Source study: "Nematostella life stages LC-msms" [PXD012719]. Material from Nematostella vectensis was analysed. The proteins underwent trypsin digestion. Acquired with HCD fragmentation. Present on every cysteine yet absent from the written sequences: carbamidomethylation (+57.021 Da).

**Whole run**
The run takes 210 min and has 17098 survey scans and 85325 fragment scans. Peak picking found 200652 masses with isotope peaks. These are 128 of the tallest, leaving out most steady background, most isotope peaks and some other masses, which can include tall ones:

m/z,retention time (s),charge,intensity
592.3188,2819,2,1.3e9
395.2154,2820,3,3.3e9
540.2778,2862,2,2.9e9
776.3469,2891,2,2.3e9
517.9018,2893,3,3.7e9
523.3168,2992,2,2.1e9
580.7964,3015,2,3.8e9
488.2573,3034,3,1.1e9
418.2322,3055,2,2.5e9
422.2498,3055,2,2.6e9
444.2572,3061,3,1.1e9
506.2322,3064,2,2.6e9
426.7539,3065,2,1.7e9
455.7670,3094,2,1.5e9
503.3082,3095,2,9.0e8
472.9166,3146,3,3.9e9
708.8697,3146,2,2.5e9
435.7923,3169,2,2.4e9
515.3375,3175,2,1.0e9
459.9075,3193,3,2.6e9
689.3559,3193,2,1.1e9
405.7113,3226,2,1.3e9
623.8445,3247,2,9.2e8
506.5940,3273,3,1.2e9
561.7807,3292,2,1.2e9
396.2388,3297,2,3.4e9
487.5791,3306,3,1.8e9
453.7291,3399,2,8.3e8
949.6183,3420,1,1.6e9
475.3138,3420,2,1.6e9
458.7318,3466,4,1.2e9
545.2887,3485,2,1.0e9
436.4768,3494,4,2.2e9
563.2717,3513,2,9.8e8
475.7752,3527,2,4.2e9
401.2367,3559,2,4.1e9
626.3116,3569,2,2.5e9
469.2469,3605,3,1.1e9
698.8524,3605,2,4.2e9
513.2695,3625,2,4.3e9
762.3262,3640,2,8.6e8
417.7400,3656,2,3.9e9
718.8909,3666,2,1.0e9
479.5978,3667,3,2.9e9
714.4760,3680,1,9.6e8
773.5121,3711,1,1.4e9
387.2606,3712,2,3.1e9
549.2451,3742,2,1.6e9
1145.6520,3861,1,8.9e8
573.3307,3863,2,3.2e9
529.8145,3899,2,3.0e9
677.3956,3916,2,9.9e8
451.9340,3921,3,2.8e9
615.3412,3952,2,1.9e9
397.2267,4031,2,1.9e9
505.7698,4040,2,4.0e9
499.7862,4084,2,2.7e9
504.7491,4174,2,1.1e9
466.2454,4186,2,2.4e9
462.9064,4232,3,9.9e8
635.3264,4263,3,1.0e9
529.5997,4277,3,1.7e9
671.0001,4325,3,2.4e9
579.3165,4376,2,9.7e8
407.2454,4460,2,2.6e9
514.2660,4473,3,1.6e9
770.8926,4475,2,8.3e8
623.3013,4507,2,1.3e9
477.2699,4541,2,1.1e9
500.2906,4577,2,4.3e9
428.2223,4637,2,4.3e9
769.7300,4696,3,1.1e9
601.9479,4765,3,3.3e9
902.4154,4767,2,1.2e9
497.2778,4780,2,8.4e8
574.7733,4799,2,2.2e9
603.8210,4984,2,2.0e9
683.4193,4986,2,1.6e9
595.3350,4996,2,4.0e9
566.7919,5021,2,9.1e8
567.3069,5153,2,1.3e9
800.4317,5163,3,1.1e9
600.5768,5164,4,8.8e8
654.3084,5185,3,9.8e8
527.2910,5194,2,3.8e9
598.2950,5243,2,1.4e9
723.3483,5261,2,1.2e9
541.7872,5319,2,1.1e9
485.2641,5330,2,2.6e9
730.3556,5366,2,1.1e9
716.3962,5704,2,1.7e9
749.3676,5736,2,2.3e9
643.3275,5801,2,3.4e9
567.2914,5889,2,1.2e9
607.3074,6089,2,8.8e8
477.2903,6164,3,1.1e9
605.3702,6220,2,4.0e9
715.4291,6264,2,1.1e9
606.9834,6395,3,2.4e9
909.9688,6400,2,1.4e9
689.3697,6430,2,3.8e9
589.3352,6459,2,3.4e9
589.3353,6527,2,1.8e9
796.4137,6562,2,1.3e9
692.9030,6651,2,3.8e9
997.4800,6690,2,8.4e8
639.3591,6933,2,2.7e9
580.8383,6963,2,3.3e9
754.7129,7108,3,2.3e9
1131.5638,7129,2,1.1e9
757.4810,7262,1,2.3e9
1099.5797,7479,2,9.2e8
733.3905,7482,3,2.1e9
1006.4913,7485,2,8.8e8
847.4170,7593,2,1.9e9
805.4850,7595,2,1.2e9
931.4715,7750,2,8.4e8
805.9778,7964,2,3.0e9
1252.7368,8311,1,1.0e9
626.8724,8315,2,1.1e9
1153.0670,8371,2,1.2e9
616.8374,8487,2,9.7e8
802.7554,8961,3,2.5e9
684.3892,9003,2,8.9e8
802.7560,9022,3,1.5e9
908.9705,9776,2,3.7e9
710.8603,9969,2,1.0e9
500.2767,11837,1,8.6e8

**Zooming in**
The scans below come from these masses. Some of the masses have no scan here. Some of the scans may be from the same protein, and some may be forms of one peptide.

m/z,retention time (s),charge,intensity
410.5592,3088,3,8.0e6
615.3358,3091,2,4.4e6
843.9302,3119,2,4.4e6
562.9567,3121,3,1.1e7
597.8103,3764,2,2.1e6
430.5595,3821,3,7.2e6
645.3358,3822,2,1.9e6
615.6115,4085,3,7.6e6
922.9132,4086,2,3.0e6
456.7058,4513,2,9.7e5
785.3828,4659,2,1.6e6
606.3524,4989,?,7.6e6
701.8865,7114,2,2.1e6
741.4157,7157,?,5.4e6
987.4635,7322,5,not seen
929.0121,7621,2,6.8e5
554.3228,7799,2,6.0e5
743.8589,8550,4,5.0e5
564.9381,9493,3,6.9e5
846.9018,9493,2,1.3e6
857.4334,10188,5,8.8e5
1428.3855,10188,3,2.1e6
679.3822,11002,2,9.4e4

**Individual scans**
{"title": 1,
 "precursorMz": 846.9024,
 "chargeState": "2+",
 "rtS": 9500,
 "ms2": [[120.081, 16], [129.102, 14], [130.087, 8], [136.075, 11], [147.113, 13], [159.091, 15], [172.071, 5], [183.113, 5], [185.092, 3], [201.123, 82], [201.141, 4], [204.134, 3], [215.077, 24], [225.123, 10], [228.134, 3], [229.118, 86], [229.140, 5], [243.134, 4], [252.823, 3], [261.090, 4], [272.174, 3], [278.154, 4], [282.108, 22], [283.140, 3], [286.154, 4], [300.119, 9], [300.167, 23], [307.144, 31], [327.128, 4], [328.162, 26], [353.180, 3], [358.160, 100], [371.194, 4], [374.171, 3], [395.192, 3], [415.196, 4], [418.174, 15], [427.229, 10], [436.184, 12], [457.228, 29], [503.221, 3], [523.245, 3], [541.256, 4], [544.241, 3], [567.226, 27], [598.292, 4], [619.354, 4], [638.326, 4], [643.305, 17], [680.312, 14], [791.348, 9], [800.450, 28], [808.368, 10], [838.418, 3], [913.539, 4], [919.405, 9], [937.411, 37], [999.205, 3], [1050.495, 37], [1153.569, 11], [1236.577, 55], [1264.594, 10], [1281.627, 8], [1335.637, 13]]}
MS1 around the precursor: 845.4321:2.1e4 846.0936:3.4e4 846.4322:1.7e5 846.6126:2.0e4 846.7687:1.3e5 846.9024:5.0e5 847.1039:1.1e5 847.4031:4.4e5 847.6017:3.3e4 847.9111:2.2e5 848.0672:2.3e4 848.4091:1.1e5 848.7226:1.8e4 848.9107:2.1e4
Proposed sequence: DLEVWIEQLMECK
Probability correct: 99%
Protein: Serine/threonine-protein phosphatase (NEMVEDRAFT_v1g195622, A7T2Q5)
Annotated peaks:
358.16 b3
229.12 b2
201.12 a2
1236.58 y9
1050.50 y8
937.41 y7
307.14 y2
457.23 b4
567.23 y4
643.31 b5
418.17 y3-H2O
159.09 imm W
680.31 y5
129.10 y1-H2O
1335.64 y10
147.11 y1
436.18 y3
808.37 y6
225.12 int. LE-H2O
919.41 y7-H2O
791.35 y6-NH3
130.09 y1-NH3
415.20 int. EVW
261.09 int. ME
243.13 int. LE
371.19 int. IEQ
286.15 int. VW
374.17 int. LME
353.18 int. IEQ-H2O

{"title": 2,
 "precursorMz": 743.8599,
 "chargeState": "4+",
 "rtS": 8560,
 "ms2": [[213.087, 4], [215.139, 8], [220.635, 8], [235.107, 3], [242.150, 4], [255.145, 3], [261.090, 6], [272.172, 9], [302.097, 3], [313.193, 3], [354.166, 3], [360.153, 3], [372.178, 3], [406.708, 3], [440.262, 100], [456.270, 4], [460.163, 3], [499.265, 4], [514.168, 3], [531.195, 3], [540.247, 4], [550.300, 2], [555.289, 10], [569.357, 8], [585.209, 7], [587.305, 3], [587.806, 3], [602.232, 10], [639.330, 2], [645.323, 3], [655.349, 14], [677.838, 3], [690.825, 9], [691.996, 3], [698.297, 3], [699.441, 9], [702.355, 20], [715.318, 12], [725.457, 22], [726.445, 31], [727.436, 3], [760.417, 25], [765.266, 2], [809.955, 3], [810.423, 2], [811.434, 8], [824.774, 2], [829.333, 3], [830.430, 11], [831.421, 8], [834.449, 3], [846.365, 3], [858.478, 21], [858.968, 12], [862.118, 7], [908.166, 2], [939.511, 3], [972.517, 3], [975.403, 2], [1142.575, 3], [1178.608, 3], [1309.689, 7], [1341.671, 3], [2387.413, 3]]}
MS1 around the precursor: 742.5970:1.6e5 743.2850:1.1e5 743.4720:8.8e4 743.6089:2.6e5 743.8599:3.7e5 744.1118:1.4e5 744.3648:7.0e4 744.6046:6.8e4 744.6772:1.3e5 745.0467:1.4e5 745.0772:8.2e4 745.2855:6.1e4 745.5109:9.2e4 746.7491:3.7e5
Proposed sequence: CGNQAAIMELDDALKYSFLQFDPAPR picked at isotope +2
Probability correct: 90%
Protein: Serine/threonine-protein phosphatase (NEMVEDRAFT_v1g195622, A7T2Q5)
Annotated peaks:
440.26 y4
702.36 y6
715.32 b7
830.43 y7
555.29 y5
602.23 b6
272.17 y2
220.64 y4(2+)
585.21 b6-NH3
261.09 int. ME
213.09 int. DP
242.15 int. LQ
698.30 b7-NH3
235.11 int. SF
846.37 b8
514.17 b5-NH3
460.16 b4
302.10 int. DDA
829.33 b8-NH3
360.15 int. FDP
406.71 y7-H2O(2+)
531.20 b5
255.15 y2-NH3
975.40 b9

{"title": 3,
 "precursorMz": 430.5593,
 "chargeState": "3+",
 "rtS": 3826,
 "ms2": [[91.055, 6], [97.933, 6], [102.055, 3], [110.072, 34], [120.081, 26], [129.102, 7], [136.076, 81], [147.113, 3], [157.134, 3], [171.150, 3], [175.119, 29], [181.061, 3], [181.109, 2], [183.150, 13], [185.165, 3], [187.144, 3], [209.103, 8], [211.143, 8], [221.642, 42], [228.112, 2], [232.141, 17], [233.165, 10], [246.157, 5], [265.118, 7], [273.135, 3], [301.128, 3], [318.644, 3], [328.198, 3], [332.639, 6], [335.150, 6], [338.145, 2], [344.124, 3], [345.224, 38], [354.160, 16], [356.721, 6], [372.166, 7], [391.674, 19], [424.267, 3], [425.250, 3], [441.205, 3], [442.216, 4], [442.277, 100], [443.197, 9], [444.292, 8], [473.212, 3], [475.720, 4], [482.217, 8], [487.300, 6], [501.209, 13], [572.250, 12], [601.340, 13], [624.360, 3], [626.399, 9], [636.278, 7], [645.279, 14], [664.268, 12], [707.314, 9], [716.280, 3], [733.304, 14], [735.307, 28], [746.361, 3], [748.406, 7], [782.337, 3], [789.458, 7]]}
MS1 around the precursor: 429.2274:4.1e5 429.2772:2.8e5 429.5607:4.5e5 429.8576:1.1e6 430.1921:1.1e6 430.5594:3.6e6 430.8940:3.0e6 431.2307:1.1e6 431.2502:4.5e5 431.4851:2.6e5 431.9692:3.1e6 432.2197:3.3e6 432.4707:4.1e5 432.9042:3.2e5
Proposed sequence: YEAHYAIPIGR
Probability correct: 99%
Protein: 40S ribosomal protein S8 (NEMVEDRAFT_v1g195152, A7T0C1)
Annotated peaks:
442.28 y4
136.08 imm Y
221.64 y4(2+)
345.22 y3
110.07 imm H
175.12 y1
735.31 b6
232.14 y2
183.15 int. IP-CO
501.21 b4
664.27 b5
626.40 y6
707.31 a6
209.10 int. AH
211.14 int. IP
789.46 y7
265.12 a2
372.17 int. AHY
636.28 a5
332.64 b5(2+)
102.06 imm E
273.14 int. HY-CO
425.25 y4-NH3
328.20 y3-NH3
424.27 y4-H2O
301.13 int. HY
473.21 a4
338.15 int. EAH
181.11 int. AH-CO

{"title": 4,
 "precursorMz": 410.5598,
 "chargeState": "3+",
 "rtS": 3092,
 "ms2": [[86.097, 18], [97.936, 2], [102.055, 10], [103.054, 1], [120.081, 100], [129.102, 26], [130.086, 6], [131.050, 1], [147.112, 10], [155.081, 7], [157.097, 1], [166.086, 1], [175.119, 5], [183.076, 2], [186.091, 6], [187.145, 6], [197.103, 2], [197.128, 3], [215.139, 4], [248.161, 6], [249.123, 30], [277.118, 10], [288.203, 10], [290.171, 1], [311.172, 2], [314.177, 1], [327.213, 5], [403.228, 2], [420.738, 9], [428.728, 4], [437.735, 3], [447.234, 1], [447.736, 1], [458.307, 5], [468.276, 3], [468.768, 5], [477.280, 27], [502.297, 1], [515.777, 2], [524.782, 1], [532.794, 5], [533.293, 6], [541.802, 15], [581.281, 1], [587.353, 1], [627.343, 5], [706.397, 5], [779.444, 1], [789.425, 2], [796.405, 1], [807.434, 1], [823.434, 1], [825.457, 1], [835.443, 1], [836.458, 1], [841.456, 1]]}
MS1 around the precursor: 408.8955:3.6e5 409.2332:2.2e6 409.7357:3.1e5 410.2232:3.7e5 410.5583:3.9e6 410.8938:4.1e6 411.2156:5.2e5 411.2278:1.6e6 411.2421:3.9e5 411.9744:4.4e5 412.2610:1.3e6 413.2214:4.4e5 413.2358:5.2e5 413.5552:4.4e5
Proposed sequence: FELGRPPANTK
Probability correct: 99%
Protein: 40S ribosomal protein S8 (NEMVEDRAFT_v1g195152, A7T0C1)
Annotated peaks:
120.08 imm F
249.12 a2
477.28 y9(2+)
129.10 y1-H2O
86.10 imm L/I
541.80 y10(2+)
147.11 y1
102.06 imm E
277.12 b2
420.74 y8(2+)
130.09 y1-NH3
248.16 y2
533.29 y10-NH3(2+)
627.34 y6
468.77 y9-NH3(2+)
532.79 y10-H2O(2+)
327.21 int. LGR
468.28 y9-H2O(2+)
314.18 y6(2+)
823.43 y8-NH3

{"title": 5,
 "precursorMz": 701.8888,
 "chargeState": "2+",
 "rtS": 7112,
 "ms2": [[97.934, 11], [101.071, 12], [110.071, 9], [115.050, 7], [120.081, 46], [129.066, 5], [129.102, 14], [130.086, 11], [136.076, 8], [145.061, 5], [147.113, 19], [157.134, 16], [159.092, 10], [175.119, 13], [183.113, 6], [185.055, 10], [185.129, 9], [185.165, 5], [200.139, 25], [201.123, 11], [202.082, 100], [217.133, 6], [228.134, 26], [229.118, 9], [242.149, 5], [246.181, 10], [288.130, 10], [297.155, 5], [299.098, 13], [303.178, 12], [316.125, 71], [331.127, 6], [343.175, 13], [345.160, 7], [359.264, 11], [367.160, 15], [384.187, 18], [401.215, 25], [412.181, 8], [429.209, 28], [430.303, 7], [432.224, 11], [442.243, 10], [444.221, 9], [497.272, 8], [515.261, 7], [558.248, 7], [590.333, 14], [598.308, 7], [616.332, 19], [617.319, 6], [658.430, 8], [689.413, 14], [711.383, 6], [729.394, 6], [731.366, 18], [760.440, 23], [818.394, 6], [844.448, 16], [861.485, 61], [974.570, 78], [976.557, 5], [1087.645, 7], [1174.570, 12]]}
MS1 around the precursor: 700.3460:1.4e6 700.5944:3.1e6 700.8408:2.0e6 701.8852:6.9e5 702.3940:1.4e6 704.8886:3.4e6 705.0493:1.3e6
Proposed sequence: SNNILTAVCALVK
Probability correct: 99%
Protein: Uncharacterized protein (NEMVEDRAFT_v1g236584, A7RRY6)
Annotated peaks:
202.08 b2
974.57 y9
316.13 b3
861.49 y8
429.21 b4
228.13 int. NI
200.14 int. NI-CO
401.22 a4
760.44 y7
147.11 y1
157.13 int. AL-CO
590.33 y5
129.10 y1-H2O
299.10 b3-NH3
359.26 y3
130.09 y1-NH3
288.13 a3
185.06 b2-NH3
246.18 y2
185.13 int. AL
412.18 b4-NH3
345.16 int. CAL
430.30 y4
1087.65 y10

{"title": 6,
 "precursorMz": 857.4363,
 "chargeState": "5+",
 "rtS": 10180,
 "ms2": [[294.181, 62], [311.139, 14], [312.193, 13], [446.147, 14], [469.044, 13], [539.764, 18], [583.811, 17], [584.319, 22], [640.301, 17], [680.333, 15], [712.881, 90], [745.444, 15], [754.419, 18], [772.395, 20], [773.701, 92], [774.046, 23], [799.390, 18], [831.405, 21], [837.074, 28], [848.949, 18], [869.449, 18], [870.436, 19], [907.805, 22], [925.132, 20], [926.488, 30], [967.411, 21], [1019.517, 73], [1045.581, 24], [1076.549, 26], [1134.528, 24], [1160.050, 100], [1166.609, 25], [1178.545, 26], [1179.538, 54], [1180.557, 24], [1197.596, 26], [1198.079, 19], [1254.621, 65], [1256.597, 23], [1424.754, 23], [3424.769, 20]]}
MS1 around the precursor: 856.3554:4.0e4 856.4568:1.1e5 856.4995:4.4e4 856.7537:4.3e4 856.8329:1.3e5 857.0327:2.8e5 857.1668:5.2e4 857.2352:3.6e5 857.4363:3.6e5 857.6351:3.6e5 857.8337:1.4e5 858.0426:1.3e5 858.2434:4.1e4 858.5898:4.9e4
Proposed sequence: YFTDLFDYLPLTALVDNQIFCLHGGLSPSIDTLDHIR picked at isotope +3
Probability correct: 60%
Protein: Serine/threonine-protein phosphatase (NEMVEDRAFT_v1g195622, A7T2Q5), if the peptide is right
Annotated peaks:
1019.52 y18(2+)
1254.62 y22(2+)
294.18 int. PLT-H2O
1179.54 b9 iso1
1178.55 b9
1166.61 y10
869.45 y7
754.42 y6
640.30 b5
583.81 y10(2+)
311.14 b2
312.19 int. PLT

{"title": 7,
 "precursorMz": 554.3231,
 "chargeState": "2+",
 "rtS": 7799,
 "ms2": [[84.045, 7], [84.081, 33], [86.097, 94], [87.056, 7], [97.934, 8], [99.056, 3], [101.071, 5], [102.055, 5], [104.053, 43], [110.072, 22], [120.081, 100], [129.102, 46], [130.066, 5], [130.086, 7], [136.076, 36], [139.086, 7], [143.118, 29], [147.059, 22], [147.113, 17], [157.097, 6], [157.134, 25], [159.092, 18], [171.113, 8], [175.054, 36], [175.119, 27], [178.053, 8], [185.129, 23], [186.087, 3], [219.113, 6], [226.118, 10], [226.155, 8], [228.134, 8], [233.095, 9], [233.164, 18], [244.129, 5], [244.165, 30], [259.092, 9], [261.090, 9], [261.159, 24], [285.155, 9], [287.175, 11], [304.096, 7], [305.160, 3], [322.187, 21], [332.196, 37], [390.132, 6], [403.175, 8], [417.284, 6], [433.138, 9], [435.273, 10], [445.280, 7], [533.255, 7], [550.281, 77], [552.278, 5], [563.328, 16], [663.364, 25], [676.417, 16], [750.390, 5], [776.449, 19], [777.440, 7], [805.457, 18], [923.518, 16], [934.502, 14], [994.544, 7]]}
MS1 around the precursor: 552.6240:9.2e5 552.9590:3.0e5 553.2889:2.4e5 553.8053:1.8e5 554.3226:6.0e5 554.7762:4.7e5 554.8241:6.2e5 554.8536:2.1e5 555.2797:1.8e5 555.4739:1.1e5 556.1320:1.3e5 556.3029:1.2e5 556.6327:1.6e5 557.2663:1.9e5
Proposed sequence: LAFLIPMFR
Probability correct: 99%
Protein: Probable ATP-dependent RNA helicase DDX46 (NEMVEDRAFT_v1g164776, A7S034)
Annotated peaks:
120.08 imm F
86.10 imm L/I
550.28 y4
104.05 imm M
332.20 b3
175.12 y1
663.36 y5
157.13 a2
261.16 int. FL
185.13 b2
322.19 y2
776.45 y6
233.16 int. FL-CO
923.52 y7
533.26 y4-NH3
445.28 b4
219.11 int. AF
417.28 a4
305.16 y2-NH3

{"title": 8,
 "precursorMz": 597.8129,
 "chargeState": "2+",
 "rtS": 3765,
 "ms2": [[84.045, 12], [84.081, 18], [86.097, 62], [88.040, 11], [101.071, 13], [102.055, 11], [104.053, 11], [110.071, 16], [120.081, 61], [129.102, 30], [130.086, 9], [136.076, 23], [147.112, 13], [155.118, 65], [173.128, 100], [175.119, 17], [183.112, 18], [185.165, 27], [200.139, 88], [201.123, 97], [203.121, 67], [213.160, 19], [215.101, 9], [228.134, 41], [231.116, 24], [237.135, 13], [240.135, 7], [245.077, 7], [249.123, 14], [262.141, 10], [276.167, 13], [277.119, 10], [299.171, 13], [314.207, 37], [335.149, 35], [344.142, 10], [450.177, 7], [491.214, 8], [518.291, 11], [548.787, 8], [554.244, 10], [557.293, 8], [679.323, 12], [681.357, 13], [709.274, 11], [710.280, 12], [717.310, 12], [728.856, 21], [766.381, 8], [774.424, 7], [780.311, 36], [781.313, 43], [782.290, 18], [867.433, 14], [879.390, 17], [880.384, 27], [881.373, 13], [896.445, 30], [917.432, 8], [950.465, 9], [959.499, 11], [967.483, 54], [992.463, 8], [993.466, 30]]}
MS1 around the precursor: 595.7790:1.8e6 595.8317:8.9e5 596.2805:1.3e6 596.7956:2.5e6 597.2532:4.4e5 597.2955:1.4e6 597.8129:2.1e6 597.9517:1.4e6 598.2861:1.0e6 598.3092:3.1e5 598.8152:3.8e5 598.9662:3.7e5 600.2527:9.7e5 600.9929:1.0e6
Proposed sequence: NLANTYIETR
Probability correct: 90%
Protein: Probable ATP-dependent RNA helicase DDX46 (NEMVEDRAFT_v1g164776, A7S034)
Annotated peaks:
200.14 a2
86.10 imm L/I
967.48 y8
228.13 b2
896.45 y7
136.08 imm Y
175.12 y1
276.17 y2
299.17 b3
681.36 y5
84.05 imm E-H2O
102.06 imm E
518.29 y4
950.47 y8-NH3

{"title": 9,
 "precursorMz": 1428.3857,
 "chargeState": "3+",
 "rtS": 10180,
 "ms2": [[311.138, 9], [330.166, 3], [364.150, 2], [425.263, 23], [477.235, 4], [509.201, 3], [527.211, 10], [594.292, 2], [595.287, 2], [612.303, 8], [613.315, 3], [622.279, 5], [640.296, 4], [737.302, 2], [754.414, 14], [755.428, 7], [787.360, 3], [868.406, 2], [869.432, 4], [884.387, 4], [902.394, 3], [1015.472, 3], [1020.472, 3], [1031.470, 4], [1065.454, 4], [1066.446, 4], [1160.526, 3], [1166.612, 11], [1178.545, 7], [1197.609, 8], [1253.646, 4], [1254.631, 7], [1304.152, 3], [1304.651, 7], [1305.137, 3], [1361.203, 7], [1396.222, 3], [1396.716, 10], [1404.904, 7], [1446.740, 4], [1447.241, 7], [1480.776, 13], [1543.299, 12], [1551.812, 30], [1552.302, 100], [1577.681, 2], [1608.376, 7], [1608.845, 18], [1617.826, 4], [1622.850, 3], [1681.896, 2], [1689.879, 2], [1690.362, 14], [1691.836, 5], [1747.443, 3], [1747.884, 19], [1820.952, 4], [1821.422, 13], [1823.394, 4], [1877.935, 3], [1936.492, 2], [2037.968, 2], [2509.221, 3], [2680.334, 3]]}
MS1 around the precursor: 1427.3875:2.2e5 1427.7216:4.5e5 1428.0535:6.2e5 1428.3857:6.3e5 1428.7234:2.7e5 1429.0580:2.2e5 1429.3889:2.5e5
Proposed sequence: YFTDLFDYLPLTALVDN[Deamidated]QIFCLHGGLSPSIDTLDHIR picked at isotope +2
Probability correct: 70%
Also possible: YFTDLFDYLPLTALVDNQ[Deamidated]IFCLHGGLSPSIDTLDHIR picked at isotope +2 - 20%
Protein: Serine/threonine-protein phosphatase (NEMVEDRAFT_v1g195622, A7T2Q5)
Annotated peaks (best match):
1552.30 y28(2+)
425.26 y3
1747.88 y31(2+)
1608.85 y29(2+)
754.41 y6
1690.36 y30(2+)
1480.78 y14
1821.42 y32(2+)
1543.30 y28-H2O(2+)
1166.61 y10
527.21 b4
1396.72 y25(2+)
311.14 b2
1197.61 y21(2+)
612.30 a5
1447.24 y26(2+)
1178.55 b9
1361.20 y24(2+)
1304.65 y23(2+)
622.28 b5-H2O
477.24 int. FTDL
1617.83 y15
869.43 y7
640.30 b5
1253.65 y11
1065.45 b8
884.39 b7-H2O
1160.53 b9-H2O
509.20 b4-H2O
787.36 b6
2509.22 y22
902.39 b7
1877.94 y33(2+)
330.17 int. TDL
364.15 int. FTD

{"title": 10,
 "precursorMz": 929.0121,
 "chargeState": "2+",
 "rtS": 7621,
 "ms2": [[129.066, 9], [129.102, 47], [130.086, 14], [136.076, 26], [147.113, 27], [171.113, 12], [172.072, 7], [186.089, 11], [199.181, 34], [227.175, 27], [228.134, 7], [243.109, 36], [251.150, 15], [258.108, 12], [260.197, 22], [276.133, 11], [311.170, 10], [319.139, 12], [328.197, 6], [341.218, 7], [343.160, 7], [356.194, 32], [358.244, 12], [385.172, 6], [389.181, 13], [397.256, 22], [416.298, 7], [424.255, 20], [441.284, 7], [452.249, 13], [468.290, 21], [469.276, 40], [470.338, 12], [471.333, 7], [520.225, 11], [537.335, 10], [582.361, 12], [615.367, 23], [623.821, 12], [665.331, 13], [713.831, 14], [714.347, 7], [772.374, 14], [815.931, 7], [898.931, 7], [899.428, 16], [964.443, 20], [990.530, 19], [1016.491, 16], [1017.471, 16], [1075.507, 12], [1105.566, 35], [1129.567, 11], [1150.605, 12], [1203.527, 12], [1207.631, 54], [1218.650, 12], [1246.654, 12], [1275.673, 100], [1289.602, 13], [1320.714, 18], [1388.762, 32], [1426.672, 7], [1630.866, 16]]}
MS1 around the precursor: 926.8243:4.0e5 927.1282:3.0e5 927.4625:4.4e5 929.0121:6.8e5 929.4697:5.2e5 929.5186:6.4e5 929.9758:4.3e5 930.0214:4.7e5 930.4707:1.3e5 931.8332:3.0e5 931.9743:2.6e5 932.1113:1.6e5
Proposed sequence: LLGGQIGLDDFIFAHIK
Probability correct: 90%
Protein: PDZ domain-containing protein (NEMVEDRAFT_v1g93093, A7RTU0)
Annotated peaks:
1275.67 y11
129.10 y1-H2O
469.28 b5
243.11 int. GGQ
1105.57 y9
199.18 a2
356.19 int. LGGQ
1388.76 y12
147.11 y1
227.18 b2
615.37 y5
260.20 y2
397.26 y3
468.29 y4
990.53 y8
1630.87 y15
251.15 int. HI
130.09 y1-NH3
452.25 b5-NH3
1218.65 y10
582.36 b6
171.11 int. LG
186.09 int. GQ
228.13 int. LGG
441.28 a5
341.22 b4
815.93 y15(2+)

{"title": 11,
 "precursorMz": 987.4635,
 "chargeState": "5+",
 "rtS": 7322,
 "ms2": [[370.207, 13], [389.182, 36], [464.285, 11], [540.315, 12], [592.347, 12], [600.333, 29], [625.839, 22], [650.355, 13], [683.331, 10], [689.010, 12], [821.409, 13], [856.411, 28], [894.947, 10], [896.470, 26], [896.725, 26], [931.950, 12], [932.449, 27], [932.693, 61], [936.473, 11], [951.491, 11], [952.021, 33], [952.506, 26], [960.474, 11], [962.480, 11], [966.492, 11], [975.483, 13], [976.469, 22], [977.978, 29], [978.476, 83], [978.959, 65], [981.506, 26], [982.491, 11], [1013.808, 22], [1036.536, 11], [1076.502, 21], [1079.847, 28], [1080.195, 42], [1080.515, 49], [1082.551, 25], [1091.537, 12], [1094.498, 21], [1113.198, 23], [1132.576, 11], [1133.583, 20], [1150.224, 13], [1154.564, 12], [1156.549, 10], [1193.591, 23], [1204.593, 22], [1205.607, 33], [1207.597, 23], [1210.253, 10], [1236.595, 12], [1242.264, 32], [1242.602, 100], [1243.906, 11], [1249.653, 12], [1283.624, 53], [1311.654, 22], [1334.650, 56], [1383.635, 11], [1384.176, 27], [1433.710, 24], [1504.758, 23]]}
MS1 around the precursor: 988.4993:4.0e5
Proposed sequence: unknown

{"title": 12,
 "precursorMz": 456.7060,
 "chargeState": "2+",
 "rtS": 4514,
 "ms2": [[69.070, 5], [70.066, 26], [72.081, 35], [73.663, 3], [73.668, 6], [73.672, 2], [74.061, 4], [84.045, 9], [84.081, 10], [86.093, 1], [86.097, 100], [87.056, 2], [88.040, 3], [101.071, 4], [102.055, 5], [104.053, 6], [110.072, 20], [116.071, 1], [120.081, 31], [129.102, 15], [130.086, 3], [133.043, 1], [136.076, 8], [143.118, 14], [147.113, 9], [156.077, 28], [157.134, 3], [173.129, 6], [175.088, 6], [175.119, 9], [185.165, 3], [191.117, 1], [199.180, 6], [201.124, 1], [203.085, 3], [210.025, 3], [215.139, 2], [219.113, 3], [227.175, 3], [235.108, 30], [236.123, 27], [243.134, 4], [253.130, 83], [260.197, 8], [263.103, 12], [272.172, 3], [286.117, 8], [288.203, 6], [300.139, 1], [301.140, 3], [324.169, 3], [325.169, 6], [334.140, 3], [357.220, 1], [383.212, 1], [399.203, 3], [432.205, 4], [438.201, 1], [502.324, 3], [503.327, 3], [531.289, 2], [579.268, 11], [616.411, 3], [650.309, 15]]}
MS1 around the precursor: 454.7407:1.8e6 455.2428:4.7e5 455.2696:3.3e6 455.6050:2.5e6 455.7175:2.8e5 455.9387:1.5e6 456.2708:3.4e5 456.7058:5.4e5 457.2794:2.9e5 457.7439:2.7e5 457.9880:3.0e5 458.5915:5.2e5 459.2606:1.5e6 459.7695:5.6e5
Proposed sequence: DFAFCPR
Probability correct: 99%
Protein: Uncharacterized protein (NEMVEDRAFT_v1g236584, A7RRY6)
Annotated peaks:
120.08 imm F
235.11 a2
70.07 imm P
650.31 y5
263.10 b2
579.27 y4
175.12 y1
432.21 y3
272.17 y2
88.04 a1
334.14 b3
133.04 imm C(cam)

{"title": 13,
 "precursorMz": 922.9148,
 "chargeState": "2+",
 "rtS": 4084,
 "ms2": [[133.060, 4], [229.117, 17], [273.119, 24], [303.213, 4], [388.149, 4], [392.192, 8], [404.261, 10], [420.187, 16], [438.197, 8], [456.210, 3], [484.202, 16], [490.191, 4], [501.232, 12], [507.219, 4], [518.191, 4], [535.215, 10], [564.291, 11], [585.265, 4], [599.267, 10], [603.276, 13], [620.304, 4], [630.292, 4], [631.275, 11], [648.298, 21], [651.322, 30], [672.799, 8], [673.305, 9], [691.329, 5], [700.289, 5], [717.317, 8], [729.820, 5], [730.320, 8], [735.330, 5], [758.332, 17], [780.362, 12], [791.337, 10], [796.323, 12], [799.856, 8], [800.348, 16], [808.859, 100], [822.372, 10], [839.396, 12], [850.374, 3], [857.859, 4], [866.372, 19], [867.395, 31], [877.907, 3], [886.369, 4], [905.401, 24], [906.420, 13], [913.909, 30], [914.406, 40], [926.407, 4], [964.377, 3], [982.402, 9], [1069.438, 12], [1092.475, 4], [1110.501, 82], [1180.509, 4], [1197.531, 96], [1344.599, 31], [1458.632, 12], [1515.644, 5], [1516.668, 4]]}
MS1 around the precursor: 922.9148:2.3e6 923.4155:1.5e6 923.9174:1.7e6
Proposed sequence: LDTGNFSWGSESCTRK
Probability correct: 99%
Protein: 40S ribosomal protein S8 (NEMVEDRAFT_v1g195152, A7T0C1)
Annotated peaks:
808.86 y14(2+)
1197.53 y10
1110.50 y9
914.41 precursor-NH3(2+)
1344.60 y11
867.40 y7
913.91 precursor-H2O(2+)
651.32 y5
273.12 int. TGN
648.30 b6
866.37 y15(2+)
229.12 b2
758.33 y13(2+)
800.35 y14-NH3(2+)
420.19 int. TGNF
484.20 b5-NH3
906.42 y8-H2O
501.23 b5
780.36 y6
1458.63 y12
564.29 y4
631.28 b6-NH3
599.27 y10(2+)
404.26 y3
673.31 y11(2+) iso1
717.32 b7-H2O
799.86 y14-H2O(2+)
730.32 y12(2+) iso1
672.80 y11(2+)
729.82 y12(2+)
735.33 b7
1515.64 y13
1180.51 y10-NH3
303.21 y2
620.30 a6
857.86 y15-NH3(2+)
630.29 b6-H2O
1092.48 y9-H2O
850.37 y7-NH3

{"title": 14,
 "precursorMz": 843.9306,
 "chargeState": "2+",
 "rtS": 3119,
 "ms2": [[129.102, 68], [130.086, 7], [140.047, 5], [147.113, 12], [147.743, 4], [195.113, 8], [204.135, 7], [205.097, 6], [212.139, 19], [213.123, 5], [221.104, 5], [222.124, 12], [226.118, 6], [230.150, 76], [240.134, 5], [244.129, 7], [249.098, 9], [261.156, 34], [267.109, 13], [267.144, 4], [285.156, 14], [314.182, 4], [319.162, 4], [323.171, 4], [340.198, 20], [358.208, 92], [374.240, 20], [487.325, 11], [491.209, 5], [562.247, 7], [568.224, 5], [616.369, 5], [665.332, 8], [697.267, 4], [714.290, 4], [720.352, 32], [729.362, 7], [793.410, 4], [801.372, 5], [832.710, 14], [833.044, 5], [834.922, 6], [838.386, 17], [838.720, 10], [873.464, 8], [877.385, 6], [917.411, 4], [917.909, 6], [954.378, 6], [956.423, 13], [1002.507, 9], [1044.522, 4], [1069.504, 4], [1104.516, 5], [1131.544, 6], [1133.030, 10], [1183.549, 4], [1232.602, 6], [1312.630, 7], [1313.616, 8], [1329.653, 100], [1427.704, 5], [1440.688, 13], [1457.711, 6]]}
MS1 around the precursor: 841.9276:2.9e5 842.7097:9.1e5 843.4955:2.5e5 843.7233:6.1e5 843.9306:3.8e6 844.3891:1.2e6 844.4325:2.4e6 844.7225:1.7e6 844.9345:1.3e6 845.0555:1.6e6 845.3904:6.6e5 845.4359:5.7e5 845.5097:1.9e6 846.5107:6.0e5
Proposed sequence: TKQPTEEEQEILNK
Probability correct: 99%
Protein: 40S ribosomal protein S8 (NEMVEDRAFT_v1g195152, A7T0C1)
Annotated peaks:
1329.65 y11
358.21 b3
230.15 b2
129.10 y1-H2O
261.16 y2
720.35 y12-H2O(2+)
374.24 y3
340.20 b3-H2O
212.14 b2-H2O
1440.69 y12-NH3
147.11 y1
487.33 y4
1002.51 y8
1313.62 b11
665.33 y11(2+)
873.46 y7
1312.63 y11-NH3
130.09 y1-NH3
729.36 y12(2+)
244.13 y2-NH3
1457.71 y12
226.12 int. QP
834.92 precursor-H2O(2+)
1232.60 y10
1131.54 y9
616.37 y5
213.12 b2-NH3
714.29 int. PTEEEQ
793.41 y13(2+)

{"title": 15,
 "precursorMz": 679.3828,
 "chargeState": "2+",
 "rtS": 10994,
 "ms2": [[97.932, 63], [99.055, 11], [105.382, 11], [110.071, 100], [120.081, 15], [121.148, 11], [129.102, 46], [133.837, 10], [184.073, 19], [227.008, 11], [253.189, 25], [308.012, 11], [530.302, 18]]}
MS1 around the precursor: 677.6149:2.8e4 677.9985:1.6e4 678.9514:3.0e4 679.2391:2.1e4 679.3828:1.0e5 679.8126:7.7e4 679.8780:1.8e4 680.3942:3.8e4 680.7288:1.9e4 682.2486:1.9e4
Proposed sequence: KFELGRPPANTK
Probability correct: 60%
Protein: 40S ribosomal protein S8 (NEMVEDRAFT_v1g195152, A7T0C1), if the peptide is right
Annotated peaks:
129.10 y1-H2O
530.30 y5
120.08 imm F

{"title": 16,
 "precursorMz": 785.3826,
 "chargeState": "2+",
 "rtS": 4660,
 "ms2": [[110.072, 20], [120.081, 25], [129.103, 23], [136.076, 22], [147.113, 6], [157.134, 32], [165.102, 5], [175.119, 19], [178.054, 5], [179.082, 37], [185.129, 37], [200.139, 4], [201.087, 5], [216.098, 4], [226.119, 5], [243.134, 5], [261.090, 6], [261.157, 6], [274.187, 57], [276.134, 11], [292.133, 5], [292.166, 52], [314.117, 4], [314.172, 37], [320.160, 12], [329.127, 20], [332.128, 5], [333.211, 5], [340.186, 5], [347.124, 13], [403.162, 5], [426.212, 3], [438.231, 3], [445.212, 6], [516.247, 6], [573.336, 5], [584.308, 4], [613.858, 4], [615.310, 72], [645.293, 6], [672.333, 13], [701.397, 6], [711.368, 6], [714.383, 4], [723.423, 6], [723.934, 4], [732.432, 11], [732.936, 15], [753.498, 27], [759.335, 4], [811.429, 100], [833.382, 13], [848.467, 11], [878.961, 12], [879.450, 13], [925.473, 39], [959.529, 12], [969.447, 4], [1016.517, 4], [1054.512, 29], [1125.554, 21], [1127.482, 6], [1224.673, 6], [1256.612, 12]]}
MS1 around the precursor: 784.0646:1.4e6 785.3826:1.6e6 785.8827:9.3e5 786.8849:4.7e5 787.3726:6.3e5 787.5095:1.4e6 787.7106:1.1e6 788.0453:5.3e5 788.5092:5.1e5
Proposed sequence: ALEMAENPVPEDVR
Probability correct: 99%
Protein: Probable ATP-dependent RNA helicase DDX46 (NEMVEDRAFT_v1g164776, A7S034)
Annotated peaks:
811.43 y7
615.31 y5
274.19 y2
925.47 y8
185.13 b2
314.17 b3
157.13 a2
1054.51 y9
1125.55 y10
175.12 y1
445.21 b4
516.25 b5
645.29 b6
261.09 int. EM
332.13 int. EMA
201.09 int. AE
243.13 int. LE
314.12 int. EMA-H2O
714.38 y6
759.34 b7

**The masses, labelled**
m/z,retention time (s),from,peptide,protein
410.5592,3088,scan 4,FELGRPPANTK,40S ribosomal protein S8 (A7T0C1)
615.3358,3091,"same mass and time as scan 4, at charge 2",FELGRPPANTK,40S ribosomal protein S8 (A7T0C1)
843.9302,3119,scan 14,TKQPTEEEQEILNK,40S ribosomal protein S8 (A7T0C1)
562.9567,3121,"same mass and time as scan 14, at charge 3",TKQPTEEEQEILNK,40S ribosomal protein S8 (A7T0C1)
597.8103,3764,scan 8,NLANTYIETR,Probable ATP-dependent RNA helicase DDX46 (A7S034)
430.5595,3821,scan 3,YEAHYAIPIGR,40S ribosomal protein S8 (A7T0C1)
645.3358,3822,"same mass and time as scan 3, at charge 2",YEAHYAIPIGR,40S ribosomal protein S8 (A7T0C1)
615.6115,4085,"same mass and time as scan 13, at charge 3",LDTGNFSWGSESCTRK,40S ribosomal protein S8 (A7T0C1)
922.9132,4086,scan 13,LDTGNFSWGSESCTRK,40S ribosomal protein S8 (A7T0C1)
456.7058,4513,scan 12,DFAFCPR,Uncharacterized protein (A7RRY6)
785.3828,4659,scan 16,ALEMAENPVPEDVR,Probable ATP-dependent RNA helicase DDX46 (A7S034)
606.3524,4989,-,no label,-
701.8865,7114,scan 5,SNNILTAVCALVK,Uncharacterized protein (A7RRY6)
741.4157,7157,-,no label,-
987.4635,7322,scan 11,no label,-
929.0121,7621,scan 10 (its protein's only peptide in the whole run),LLGGQIGLDDFIFAHIK,PDZ domain-containing protein (A7RTU0) (rests on one peptide)
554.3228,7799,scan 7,LAFLIPMFR,Probable ATP-dependent RNA helicase DDX46 (A7S034)
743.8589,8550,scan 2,CGNQAAIMELDDALKYSFLQFDPAPR picked at isotope +2,Serine/threonine-protein phosphatase (A7T2Q5)
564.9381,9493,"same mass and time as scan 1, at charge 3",DLEVWIEQLMECK,Serine/threonine-protein phosphatase (A7T2Q5)
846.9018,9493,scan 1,DLEVWIEQLMECK,Serine/threonine-protein phosphatase (A7T2Q5)
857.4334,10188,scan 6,YFTDLFDYLPLTALVDNQIFCLHGGLSPSIDTLDHIR picked at isotope +3 (uncertain),"Serine/threonine-protein phosphatase (A7T2Q5), if the peptide is right"
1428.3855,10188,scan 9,YFTDLFDYLPLTALVDN[Deamidated]QIFCLHGGLSPSIDTLDHIR picked at isotope +2 (uncertain),Serine/threonine-protein phosphatase (A7T2Q5)
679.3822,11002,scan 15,KFELGRPPANTK (uncertain),"40S ribosomal protein S8 (A7T0C1), if the peptide is right"

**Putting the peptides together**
- Scans 1, 2 and 9: 3 peptides of Serine/threonine-protein phosphatase (NEMVEDRAFT_v1g195622, A7T2Q5). These scans cover residues 10-22, 146-182 and 270-295 of its 310 residues. Scan 6 may belong here too.
- Scans 3, 4, 13 and 14: 4 peptides of 40S ribosomal protein S8 (NEMVEDRAFT_v1g195152, A7T0C1). These scans cover residues 27-37, 60-75, 113-123 and 126-139 of its 208 residues. Scan 15 may belong here too.
- Scans 5 and 12: 2 peptides of Uncharacterized protein (NEMVEDRAFT_v1g236584, A7RRY6). These scans cover residues 58-64 and 247-259 of its 302 residues.
- Scans 7, 8 and 16: 3 peptides of Probable ATP-dependent RNA helicase DDX46 (NEMVEDRAFT_v1g164776, A7S034). These scans cover residues 189-197 and 502-525 of its 794 residues.